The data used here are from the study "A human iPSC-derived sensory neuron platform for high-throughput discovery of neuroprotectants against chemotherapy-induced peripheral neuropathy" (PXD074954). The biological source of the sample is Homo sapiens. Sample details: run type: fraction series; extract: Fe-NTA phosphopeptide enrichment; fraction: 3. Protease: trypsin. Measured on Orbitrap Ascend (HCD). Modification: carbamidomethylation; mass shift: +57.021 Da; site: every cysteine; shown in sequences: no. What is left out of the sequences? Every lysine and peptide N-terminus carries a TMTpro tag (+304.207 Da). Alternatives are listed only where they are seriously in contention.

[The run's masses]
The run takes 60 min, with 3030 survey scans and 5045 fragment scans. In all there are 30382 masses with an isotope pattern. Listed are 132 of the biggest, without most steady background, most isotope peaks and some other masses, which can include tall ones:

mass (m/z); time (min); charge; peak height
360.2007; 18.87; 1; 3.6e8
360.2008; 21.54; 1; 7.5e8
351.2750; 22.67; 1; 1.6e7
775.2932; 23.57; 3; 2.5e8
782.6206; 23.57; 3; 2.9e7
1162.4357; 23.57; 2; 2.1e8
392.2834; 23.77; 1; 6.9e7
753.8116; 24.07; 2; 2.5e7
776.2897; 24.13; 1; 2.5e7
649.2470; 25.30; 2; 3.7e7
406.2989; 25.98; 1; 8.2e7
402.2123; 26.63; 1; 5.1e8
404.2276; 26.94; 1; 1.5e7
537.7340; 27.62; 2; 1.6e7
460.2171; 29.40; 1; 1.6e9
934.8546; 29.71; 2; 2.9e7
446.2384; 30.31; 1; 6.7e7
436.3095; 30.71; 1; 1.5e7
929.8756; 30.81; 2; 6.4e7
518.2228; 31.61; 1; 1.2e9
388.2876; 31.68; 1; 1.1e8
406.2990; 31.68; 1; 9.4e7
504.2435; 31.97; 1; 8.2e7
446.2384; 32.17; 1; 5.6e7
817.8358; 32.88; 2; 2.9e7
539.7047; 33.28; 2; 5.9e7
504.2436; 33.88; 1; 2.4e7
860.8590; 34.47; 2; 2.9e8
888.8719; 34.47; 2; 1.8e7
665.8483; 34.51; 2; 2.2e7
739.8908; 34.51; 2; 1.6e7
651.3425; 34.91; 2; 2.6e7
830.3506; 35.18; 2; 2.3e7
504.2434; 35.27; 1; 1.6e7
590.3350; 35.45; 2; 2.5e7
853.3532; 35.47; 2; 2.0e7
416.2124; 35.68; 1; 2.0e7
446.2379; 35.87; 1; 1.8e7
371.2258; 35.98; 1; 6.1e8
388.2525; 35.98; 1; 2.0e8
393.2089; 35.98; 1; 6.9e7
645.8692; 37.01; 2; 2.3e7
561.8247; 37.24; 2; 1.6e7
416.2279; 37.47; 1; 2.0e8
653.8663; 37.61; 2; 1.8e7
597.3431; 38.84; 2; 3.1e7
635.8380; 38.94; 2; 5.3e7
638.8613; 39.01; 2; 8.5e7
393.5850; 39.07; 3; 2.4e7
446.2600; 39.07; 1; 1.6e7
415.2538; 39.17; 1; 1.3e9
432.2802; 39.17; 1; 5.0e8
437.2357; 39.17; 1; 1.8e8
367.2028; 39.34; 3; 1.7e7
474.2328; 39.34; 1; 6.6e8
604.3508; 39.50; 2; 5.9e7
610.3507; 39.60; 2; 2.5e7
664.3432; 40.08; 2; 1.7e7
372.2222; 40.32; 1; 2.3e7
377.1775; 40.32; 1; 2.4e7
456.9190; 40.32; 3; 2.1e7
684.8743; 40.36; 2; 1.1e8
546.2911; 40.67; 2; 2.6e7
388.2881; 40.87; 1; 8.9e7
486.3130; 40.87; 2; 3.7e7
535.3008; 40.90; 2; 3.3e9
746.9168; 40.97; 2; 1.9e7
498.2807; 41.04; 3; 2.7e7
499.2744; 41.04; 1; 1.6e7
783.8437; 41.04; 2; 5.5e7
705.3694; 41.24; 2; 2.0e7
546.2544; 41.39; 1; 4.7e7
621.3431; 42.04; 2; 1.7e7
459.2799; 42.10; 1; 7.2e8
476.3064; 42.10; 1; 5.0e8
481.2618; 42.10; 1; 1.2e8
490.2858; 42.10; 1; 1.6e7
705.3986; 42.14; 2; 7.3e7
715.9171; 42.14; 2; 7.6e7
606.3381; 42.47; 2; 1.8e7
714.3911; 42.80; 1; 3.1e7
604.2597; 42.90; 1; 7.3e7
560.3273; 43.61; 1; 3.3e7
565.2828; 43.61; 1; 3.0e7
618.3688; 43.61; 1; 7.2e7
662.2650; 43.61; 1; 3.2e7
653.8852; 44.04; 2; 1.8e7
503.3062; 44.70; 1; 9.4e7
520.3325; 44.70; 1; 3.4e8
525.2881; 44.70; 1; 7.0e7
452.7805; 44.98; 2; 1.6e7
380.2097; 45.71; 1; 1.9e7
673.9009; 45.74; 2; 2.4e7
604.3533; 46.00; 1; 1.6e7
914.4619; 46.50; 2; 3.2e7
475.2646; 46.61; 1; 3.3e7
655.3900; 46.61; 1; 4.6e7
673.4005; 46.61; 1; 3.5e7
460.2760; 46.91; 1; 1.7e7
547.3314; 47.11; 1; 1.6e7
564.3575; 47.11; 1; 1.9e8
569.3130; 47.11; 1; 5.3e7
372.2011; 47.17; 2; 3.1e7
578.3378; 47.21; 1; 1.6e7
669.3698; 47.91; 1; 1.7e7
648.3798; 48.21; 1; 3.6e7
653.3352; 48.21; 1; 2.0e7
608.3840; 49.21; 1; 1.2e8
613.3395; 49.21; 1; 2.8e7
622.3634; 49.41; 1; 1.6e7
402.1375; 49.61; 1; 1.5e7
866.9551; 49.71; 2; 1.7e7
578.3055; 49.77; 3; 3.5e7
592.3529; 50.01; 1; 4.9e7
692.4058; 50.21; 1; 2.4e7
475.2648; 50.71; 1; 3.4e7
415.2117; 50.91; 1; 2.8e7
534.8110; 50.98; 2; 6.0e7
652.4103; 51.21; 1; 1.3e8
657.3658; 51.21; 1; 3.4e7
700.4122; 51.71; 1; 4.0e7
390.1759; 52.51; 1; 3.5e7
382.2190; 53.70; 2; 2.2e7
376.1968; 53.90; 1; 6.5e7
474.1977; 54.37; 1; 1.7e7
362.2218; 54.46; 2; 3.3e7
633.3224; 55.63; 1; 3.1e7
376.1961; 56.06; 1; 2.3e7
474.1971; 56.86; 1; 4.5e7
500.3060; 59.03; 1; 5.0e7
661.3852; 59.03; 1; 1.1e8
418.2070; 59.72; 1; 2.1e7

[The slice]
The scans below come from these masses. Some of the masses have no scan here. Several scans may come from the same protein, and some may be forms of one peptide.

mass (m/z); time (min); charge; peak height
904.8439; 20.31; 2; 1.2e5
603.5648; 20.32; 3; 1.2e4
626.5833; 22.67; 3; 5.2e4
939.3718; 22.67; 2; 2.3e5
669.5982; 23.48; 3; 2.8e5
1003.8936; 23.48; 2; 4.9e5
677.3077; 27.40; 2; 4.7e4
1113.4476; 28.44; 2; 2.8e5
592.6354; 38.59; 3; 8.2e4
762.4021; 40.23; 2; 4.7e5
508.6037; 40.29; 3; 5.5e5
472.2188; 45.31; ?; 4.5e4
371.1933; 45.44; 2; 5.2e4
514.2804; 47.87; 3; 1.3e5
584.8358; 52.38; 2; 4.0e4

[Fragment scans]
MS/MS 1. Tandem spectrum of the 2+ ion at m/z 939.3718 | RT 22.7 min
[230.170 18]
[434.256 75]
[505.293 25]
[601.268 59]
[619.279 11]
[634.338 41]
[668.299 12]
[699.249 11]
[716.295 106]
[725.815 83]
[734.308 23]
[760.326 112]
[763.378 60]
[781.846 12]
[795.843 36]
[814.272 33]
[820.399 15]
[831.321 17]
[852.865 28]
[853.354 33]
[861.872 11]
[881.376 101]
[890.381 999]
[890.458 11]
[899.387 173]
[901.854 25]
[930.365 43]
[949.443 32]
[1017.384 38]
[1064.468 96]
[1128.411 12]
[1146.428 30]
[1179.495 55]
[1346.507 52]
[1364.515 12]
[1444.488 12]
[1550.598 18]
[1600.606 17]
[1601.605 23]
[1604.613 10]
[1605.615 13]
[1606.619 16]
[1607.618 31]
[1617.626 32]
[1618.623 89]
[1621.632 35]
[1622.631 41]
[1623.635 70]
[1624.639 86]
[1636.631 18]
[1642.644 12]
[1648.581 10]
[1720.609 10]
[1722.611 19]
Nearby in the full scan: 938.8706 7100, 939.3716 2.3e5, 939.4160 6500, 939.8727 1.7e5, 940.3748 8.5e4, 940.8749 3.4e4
Identified fragments:
ion	m/z
b1	434.256
b2	505.293
y6-H3PO4	601.268
b3	634.338
b9^2	668.299
y6	699.249
y7-H3PO4	716.295
b10^2	725.815
b11-H3PO4^2	760.326
b4	763.378
b12-H3PO4^2	795.843
y7	814.272
b5	820.399
y8-H3PO4	831.321
b13-H3PO4^2	852.865
precursor-H3PO4^2	890.381
b13^2	901.854
precursor-H2O^2	930.365
b6	949.443
y10-H3PO4	1017.384
b7	1064.468
y11-H3PO4	1146.428
b8	1179.495
y13-H3PO4	1346.507
y13	1444.488
b11-NH3	1600.606
b11-NH3+i	1601.605
b11	1617.626
Peptide call: EAEEGEDDRDS(ph)ANG
Assignment confidence: confident, 99%
Protein: Heterogeneous nuclear ribonucleoproteins C1/C2 (HNRNPC, P07910)

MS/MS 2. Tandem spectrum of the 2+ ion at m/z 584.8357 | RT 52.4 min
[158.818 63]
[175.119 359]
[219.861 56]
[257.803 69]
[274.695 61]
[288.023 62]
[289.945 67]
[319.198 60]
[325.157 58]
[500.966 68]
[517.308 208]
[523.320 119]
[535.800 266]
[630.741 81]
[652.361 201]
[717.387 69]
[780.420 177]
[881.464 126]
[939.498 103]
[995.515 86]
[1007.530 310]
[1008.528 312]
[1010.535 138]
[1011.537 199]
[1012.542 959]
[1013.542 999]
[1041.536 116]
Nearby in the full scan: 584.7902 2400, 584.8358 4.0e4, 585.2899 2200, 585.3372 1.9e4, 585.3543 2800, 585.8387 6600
Identified fragments:
ion	m/z
y1	175.119
y4	517.308
b2	523.320
b3	652.361
y6	717.387
b4	780.420
b5	881.464
Peptide call: FAEQTLR
Assignment confidence: probable, 90%
Protein: Plectin (PLEC, Q15149)

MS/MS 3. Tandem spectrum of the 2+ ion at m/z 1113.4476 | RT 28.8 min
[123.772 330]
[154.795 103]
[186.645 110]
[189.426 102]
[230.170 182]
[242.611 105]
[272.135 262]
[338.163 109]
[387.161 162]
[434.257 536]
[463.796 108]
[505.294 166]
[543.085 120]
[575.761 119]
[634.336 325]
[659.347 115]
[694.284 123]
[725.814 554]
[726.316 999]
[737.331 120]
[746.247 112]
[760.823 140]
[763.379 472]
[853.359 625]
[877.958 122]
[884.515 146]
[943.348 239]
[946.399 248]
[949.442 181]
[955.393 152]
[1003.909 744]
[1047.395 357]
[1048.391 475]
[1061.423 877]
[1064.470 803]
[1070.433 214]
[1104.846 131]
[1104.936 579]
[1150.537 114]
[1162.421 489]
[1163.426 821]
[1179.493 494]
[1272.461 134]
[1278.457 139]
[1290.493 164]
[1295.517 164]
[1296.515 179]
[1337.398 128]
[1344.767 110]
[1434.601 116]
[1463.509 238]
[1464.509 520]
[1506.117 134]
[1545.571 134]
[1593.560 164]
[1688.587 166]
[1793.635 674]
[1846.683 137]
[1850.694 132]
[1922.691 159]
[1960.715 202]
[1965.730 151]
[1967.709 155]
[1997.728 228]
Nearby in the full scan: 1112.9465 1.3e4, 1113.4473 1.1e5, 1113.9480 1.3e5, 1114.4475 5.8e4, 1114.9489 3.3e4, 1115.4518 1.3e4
Identified fragments:
ion	m/z
DDR internal	387.161
b1	434.257
b2	505.294
b3	634.336
b10^2	725.814
b4	763.379
b6	949.442
y10	1047.395
b7	1064.470
precursor-NH3^2	1104.936
y11	1162.421
b8	1179.493
y14	1463.509
Peptide call: EAEEGEDDRDS(-h2o)ANGEDDS
Assignment confidence: unlikely, 25%
Alternative assignments: EAEEGEDDRDSANGEDDS(-h2o) - unlikely, 10%
Too few site-determining ions to place the modification firmly.
Protein: Heterogeneous nuclear ribonucleoproteins C1/C2 (HNRNPC, P07910), if the peptide is right

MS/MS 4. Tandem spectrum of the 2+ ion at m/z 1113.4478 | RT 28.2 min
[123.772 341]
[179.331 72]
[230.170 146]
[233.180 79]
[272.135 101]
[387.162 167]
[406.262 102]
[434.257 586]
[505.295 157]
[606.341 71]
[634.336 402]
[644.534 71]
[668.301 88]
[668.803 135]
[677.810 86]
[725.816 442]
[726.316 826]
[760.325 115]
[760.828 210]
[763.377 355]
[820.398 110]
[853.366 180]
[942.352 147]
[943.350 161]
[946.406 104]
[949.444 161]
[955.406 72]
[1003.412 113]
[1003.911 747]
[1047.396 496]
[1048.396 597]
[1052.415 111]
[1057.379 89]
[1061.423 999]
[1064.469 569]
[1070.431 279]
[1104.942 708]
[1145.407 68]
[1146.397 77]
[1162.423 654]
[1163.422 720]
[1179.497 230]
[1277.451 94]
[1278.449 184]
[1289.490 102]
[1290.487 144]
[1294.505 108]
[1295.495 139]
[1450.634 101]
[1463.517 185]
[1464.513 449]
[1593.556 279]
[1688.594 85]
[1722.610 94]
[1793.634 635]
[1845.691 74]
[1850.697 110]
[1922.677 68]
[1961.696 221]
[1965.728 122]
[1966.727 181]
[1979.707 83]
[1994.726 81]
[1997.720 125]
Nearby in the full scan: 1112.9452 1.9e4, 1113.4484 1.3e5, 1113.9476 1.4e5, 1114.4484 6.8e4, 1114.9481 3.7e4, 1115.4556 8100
Relative to scan 1, this peptide measures about 348.15 Da heavier. Recurring here: scan 1's b3, b4, b5, b6, b7, b8, b9^2 and b10^2. Shifted by that mass: that scan's y6 to 1047.396 (y10 here), y7 to 1162.423 (y11 here).
Identified fragments:
ion	m/z
DDR internal	387.162
a1	406.262
b1	434.257
b2	505.295
a3	606.341
b3	634.336
b9^2	668.301
b9^2+i	668.803
b10^2	725.816
b11^2	760.325
b11^2+i	760.828
b4	763.377
b5	820.398
b6	949.444
b16^2	1003.412
y10	1047.396
y10+i	1048.396
b17-NH3^2	1052.415
b7	1064.469
precursor-NH3^2	1104.942
y11-NH3	1145.407
y11	1162.423
y11+i	1163.422
b8	1179.497
y12	1277.451
b10	1450.634
y14	1463.517
Peptide call: EAEEGEDDRDS(-h2o)ANGEDDS
Assignment confidence: probable, 85%
Protein: Heterogeneous nuclear ribonucleoproteins C1/C2 (HNRNPC, P07910)

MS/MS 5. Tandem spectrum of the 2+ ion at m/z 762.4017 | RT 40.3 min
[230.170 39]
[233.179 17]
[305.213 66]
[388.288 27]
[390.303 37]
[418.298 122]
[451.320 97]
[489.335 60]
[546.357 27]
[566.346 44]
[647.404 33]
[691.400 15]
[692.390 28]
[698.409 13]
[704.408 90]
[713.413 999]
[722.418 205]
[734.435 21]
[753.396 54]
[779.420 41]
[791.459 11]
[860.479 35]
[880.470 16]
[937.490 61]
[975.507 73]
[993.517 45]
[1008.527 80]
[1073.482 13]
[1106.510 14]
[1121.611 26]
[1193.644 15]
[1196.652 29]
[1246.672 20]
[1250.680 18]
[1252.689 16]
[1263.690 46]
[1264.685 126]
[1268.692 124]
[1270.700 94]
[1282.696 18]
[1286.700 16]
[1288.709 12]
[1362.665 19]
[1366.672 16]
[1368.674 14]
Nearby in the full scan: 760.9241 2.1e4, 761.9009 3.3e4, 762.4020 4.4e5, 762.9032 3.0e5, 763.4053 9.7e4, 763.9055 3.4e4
Identified fragments:
ion	m/z
tag ion	305.213
a1	390.303
b1	418.298
y1	451.320
b2	489.335
b3	546.357
y2	566.346
b4	647.404
y4-H3PO4	692.390
precursor-H3PO4^2	713.413
b5	734.435
precursor-H2O^2	753.396
y5-H3PO4	779.420
b6	791.459
b7-H3PO4	860.479
y6-H3PO4	880.470
y7-H3PO4	937.490
b8-H3PO4	975.507
y8-H3PO4	1008.527
b8	1073.482
y8	1106.510
Peptide call: LAGTSGS(ph)DK
Assignment confidence: confident, 99%
Protein: Thymocyte nuclear protein 1 (THYN1, Q9P016)

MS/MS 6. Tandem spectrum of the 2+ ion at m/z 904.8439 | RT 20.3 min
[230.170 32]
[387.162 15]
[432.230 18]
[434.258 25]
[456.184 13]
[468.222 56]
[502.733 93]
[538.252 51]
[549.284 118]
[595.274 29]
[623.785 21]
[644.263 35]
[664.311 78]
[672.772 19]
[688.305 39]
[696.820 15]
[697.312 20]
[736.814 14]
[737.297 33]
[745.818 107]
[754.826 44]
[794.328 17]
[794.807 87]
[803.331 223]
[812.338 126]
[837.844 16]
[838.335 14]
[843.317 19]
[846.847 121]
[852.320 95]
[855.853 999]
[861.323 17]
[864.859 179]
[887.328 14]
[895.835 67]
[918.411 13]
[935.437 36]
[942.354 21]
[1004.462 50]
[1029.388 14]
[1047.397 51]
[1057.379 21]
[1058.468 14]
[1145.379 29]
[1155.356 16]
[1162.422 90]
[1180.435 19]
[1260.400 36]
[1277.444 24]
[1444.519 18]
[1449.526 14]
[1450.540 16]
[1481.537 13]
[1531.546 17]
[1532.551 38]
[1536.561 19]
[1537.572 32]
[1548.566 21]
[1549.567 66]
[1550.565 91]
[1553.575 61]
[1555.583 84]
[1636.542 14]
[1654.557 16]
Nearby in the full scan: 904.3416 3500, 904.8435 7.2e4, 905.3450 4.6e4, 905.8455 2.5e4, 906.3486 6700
Identified fragments:
ion	m/z
DDR internal	387.162
b1	434.258
b6-H3PO4^2	502.733
b7-H3PO4^2	538.252
b2	549.284
b8-H3PO4^2	595.274
b9-H3PO4^2	623.785
b8^2	644.263
b3	664.311
b9^2	672.772
b10-H3PO4^2	688.305
b10^2	737.297
b11-H3PO4^2	745.818
b11^2	794.807
b12-H3PO4^2	803.331
b12-H2O^2	843.317
b12^2	852.320
precursor-H3PO4^2	855.853
precursor-H2O^2	895.835
b5-NH3	918.411
b5	935.437
b6-H3PO4	1004.462
y10-H3PO4	1047.397
y10	1145.379
y11-H3PO4	1162.422
y11	1260.400
y12-H3PO4	1277.444
Peptide call: EDDRDS(ph)ANGEDDS
Assignment confidence: confident, 99%
Protein: Heterogeneous nuclear ribonucleoproteins C1/C2 (HNRNPC, P07910)

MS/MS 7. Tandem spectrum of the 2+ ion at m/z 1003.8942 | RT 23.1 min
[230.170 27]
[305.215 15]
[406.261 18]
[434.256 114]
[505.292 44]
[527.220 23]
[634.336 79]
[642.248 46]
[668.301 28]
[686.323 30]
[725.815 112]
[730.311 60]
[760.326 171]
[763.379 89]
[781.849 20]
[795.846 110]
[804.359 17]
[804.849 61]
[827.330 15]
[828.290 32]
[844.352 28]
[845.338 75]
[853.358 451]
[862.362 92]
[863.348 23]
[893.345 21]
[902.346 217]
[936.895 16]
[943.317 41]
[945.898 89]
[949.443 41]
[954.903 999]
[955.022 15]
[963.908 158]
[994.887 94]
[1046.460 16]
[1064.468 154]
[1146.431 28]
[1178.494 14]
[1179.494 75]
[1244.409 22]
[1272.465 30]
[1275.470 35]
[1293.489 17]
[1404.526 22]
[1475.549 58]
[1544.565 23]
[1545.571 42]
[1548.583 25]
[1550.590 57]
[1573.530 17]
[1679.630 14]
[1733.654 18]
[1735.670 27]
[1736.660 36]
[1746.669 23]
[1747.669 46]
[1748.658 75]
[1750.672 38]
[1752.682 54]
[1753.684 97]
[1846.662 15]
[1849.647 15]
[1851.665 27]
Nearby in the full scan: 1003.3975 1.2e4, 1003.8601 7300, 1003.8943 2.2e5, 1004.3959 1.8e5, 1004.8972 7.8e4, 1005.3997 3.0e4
Compared with scan 1, this peptide measures about 129.04 Da heavier. Recurring here: that scan's b2, b3, b4, b6, b7, b8, b9^2 and b10^2. Shifted by that mass: that scan's y6 to 828.290 (y7 here), y7 to 943.317 (y8 here), y13 to 1573.530 (y14 here).
Identified fragments:
ion	m/z
tag ion	305.215
a1	406.261
b1	434.256
b2	505.292
b3	634.336
b9^2	668.301
b10^2	725.815
y7-H3PO4	730.311
b11-H3PO4^2	760.326
b4	763.379
b12-H3PO4^2	795.846
y7	828.290
y8-H3PO4	845.338
b13-NH3^2	893.345
y8	943.317
b6	949.443
precursor-H3PO4^2	954.903
precursor-H2O^2	994.887
b7-H2O	1046.460
b7	1064.468
y11-H3PO4	1146.431
b8	1179.494
y11	1244.409
y12-H3PO4	1275.470
y13-H3PO4	1404.526
y14-H3PO4	1475.549
y14	1573.530
Peptide call: EAEEGEDDRDS(ph)ANGE
Assignment confidence: confident, 99%
Protein: Heterogeneous nuclear ribonucleoproteins C1/C2 (HNRNPC, P07910)

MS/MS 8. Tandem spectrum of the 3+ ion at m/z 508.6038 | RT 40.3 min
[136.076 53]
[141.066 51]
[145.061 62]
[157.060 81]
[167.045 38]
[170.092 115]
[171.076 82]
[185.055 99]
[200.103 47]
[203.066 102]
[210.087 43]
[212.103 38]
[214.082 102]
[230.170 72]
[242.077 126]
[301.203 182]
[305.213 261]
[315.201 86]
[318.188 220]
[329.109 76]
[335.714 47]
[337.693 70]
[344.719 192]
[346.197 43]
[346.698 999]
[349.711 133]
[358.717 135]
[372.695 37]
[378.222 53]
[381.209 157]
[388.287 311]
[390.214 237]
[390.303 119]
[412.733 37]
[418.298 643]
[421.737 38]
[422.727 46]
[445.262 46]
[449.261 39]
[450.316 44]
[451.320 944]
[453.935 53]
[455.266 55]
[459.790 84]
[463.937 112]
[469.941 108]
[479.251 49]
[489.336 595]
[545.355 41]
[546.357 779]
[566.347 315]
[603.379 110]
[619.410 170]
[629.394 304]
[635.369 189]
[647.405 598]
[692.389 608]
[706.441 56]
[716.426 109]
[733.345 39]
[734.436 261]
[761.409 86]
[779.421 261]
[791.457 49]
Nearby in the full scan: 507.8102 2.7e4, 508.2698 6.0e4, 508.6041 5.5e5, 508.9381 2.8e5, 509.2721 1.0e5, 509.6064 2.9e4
Same neutral mass as scan 5, at another charge and at about the same time. Shared peaks include scan 5's b1, b2, b3, b4, b5, b6, y1 and y2.
Identified fragments:
ion	m/z
SG internal	145.061
tag ion	305.213
y3-H3PO4^2	318.188
y4-H3PO4^2	346.698
y5-H3PO4^2	390.214
a1	390.303
b1	418.298
y1	451.320
b2	489.336
b3	546.357
y2	566.347
a4	619.410
b4-H2O	629.394
y3-H3PO4	635.369
b4	647.405
y4-H3PO4	692.389
a5	706.441
b5-H2O	716.426
y3	733.345
b5	734.436
y5-H3PO4	779.421
b6	791.457
Peptide call: LAGTSGS(ph)DK
Assignment confidence: confident, 99%
Protein: Thymocyte nuclear protein 1 (THYN1, Q9P016)

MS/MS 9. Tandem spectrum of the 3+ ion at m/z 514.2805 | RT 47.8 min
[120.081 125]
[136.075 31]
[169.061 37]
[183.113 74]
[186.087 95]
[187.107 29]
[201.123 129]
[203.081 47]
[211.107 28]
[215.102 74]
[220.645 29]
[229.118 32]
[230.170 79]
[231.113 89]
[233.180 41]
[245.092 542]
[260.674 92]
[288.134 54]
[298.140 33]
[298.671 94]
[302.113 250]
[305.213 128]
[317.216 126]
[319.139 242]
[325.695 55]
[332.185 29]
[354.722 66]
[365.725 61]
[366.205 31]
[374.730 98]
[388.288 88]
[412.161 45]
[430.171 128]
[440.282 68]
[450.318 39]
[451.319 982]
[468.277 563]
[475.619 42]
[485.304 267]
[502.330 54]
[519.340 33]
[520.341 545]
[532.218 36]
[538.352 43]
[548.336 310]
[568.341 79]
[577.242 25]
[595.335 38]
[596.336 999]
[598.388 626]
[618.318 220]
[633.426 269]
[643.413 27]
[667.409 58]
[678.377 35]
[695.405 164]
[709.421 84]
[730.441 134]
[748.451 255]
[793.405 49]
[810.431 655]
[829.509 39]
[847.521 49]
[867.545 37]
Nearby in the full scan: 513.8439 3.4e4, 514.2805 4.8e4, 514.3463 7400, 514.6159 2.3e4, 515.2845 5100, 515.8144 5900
Identified fragments:
ion	m/z
imm(Y)	136.075
VD-CO internal	187.107
DL-CO internal	201.123
VD internal	215.102
DL internal	229.118
y2-H3PO4^2	260.674
tag ion	305.213
y3-H3PO4^2	317.216
y3^2	366.205
y4-H3PO4^2	374.730
a1	440.282
y1	451.319
b1	468.277
y2-H3PO4	520.341
a2	568.341
b2	596.336
y2	618.318
y3-H3PO4	633.426
a3	667.409
b3-NH3	678.377
b3	695.405
y4-H3PO4	748.451
b4-NH3	793.405
b4	810.431
y5-H3PO4	847.521
Peptide call: YQVDLS(ph)K
Assignment confidence: confident, 99%
Protein: Sodium/potassium-transporting ATPase subunit alpha-2 (ATP1A2, P50993)

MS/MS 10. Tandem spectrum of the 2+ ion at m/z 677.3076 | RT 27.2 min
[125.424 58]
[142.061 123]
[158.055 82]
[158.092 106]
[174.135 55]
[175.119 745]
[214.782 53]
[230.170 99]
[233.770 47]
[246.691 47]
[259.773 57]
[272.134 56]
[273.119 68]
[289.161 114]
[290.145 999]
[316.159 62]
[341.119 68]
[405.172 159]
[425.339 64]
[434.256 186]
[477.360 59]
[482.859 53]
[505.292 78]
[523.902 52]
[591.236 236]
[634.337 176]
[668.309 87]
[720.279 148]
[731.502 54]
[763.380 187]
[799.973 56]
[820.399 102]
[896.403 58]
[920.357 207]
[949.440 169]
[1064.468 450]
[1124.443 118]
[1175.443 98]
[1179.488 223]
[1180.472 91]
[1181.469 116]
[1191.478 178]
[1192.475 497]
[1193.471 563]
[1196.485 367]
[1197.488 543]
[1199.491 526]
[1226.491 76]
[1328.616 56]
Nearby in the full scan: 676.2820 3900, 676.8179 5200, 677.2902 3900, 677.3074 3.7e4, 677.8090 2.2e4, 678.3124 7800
Against scan 1, this peptide measures about 524.13 Da lighter. Shared peaks include that scan's b1, b2, b3, b4, b5, b6, b7 and b8. Shifted by that mass: scan 1's y6 to 175.119 (y1 here), y7 to 290.145 (y2 here), y13 to 920.357 (y8 here).
Identified fragments:
ion	m/z
y1-NH3	158.092
y1	175.119
y2-H2O	272.134
y2-NH3	273.119
y2	290.145
y3	405.172
b1	434.256
b2	505.292
y5	591.236
b3	634.337
y6	720.279
b4	763.380
b5	820.399
y8	920.357
b6	949.440
b7	1064.468
b8	1179.488
Peptide call: EAEEGEDDR
Assignment confidence: confident, 99%
Protein: Heterogeneous nuclear ribonucleoproteins C1/C2 (HNRNPC, P07910) (or a close relative)

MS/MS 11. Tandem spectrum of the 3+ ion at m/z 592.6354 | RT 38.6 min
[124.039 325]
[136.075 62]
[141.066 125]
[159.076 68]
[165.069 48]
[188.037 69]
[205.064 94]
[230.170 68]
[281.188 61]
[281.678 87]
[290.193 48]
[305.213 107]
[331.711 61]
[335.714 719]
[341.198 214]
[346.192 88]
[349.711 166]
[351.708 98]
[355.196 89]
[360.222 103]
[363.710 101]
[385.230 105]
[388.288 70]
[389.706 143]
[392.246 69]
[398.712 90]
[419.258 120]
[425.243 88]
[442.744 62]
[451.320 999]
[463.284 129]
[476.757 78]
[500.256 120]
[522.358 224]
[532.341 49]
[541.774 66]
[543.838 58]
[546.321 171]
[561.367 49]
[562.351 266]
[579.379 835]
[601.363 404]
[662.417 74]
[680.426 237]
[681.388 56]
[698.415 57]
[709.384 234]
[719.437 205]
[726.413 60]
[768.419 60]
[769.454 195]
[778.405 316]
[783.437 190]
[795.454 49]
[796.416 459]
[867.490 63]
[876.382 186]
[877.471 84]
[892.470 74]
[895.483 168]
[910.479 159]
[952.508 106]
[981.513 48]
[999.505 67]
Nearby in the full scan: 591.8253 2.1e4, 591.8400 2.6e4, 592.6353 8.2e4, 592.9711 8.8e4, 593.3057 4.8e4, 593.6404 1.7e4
Identified fragments:
ion	m/z
imm(Y)	136.075
GM(ox) internal	205.064
y2-NH3^2	281.678
y2^2	290.193
tag ion	305.213
y3-CH4SO^2	331.711
y3-NH3^2	355.196
y3^2	363.710
b1	392.246
y1	451.320
b2	463.284
y6-NH3^2	476.757
b3-H3PO4	546.321
y2-H2O	561.367
y2-NH3	562.351
y2	579.379
y3-CH4SO	662.417
b4-H3PO4	709.384
y4-CH4SO	719.437
y3	726.413
y4	783.437
b5-H3PO4	796.416
b5-H2O	876.382
b6-H3PO4	895.483
b7-H3PO4	952.508
Peptide call: SAT(ph)YSVGM(ox)QK
Assignment confidence: confident, 98%
Protein: Putative rhophilin-2-like protein RHPN2P1 (RHPN2P1, A8MT19) (or a close relative)

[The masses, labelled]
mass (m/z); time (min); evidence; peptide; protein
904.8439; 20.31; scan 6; EDDRDS(ph)ANGEDDS; HNRNPC
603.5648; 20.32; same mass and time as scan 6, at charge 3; EDDRDS(ph)ANGEDDS; HNRNPC
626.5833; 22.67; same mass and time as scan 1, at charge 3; EAEEGEDDRDS(ph)ANG; HNRNPC
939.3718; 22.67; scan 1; EAEEGEDDRDS(ph)ANG; HNRNPC
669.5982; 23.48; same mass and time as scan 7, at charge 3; EAEEGEDDRDS(ph)ANGE; HNRNPC
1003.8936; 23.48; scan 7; EAEEGEDDRDS(ph)ANGE; HNRNPC
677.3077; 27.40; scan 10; EAEEGEDDR; HNRNPC (or a close relative)
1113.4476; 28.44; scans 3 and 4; EAEEGEDDRDS(-h2o)ANGEDDS; HNRNPC
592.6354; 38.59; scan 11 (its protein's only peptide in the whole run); SAT(ph)YSVGM(ox)QK; RHPN2P1 (or a close relative) (rests on one peptide)
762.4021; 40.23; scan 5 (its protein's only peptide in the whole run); LAGTSGS(ph)DK; THYN1 (rests on one peptide)
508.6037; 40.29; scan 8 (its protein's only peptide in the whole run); LAGTSGS(ph)DK; THYN1 (rests on one peptide)
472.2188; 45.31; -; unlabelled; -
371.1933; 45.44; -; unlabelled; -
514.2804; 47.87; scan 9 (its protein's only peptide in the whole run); YQVDLS(ph)K; ATP1A2 (rests on one peptide)
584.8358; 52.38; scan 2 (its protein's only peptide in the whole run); FAEQTLR; PLEC (rests on one peptide)

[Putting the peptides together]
- Scans 1, 4, 6, 7 and 10: 5 peptides of Heterogeneous nuclear ribonucleoproteins C1/C2 (HNRNPC, P07910). These scans cover residues 289-306 of its 306 residues. 1 of the peptides could also come from a close relative. Scan 3 may belong here too.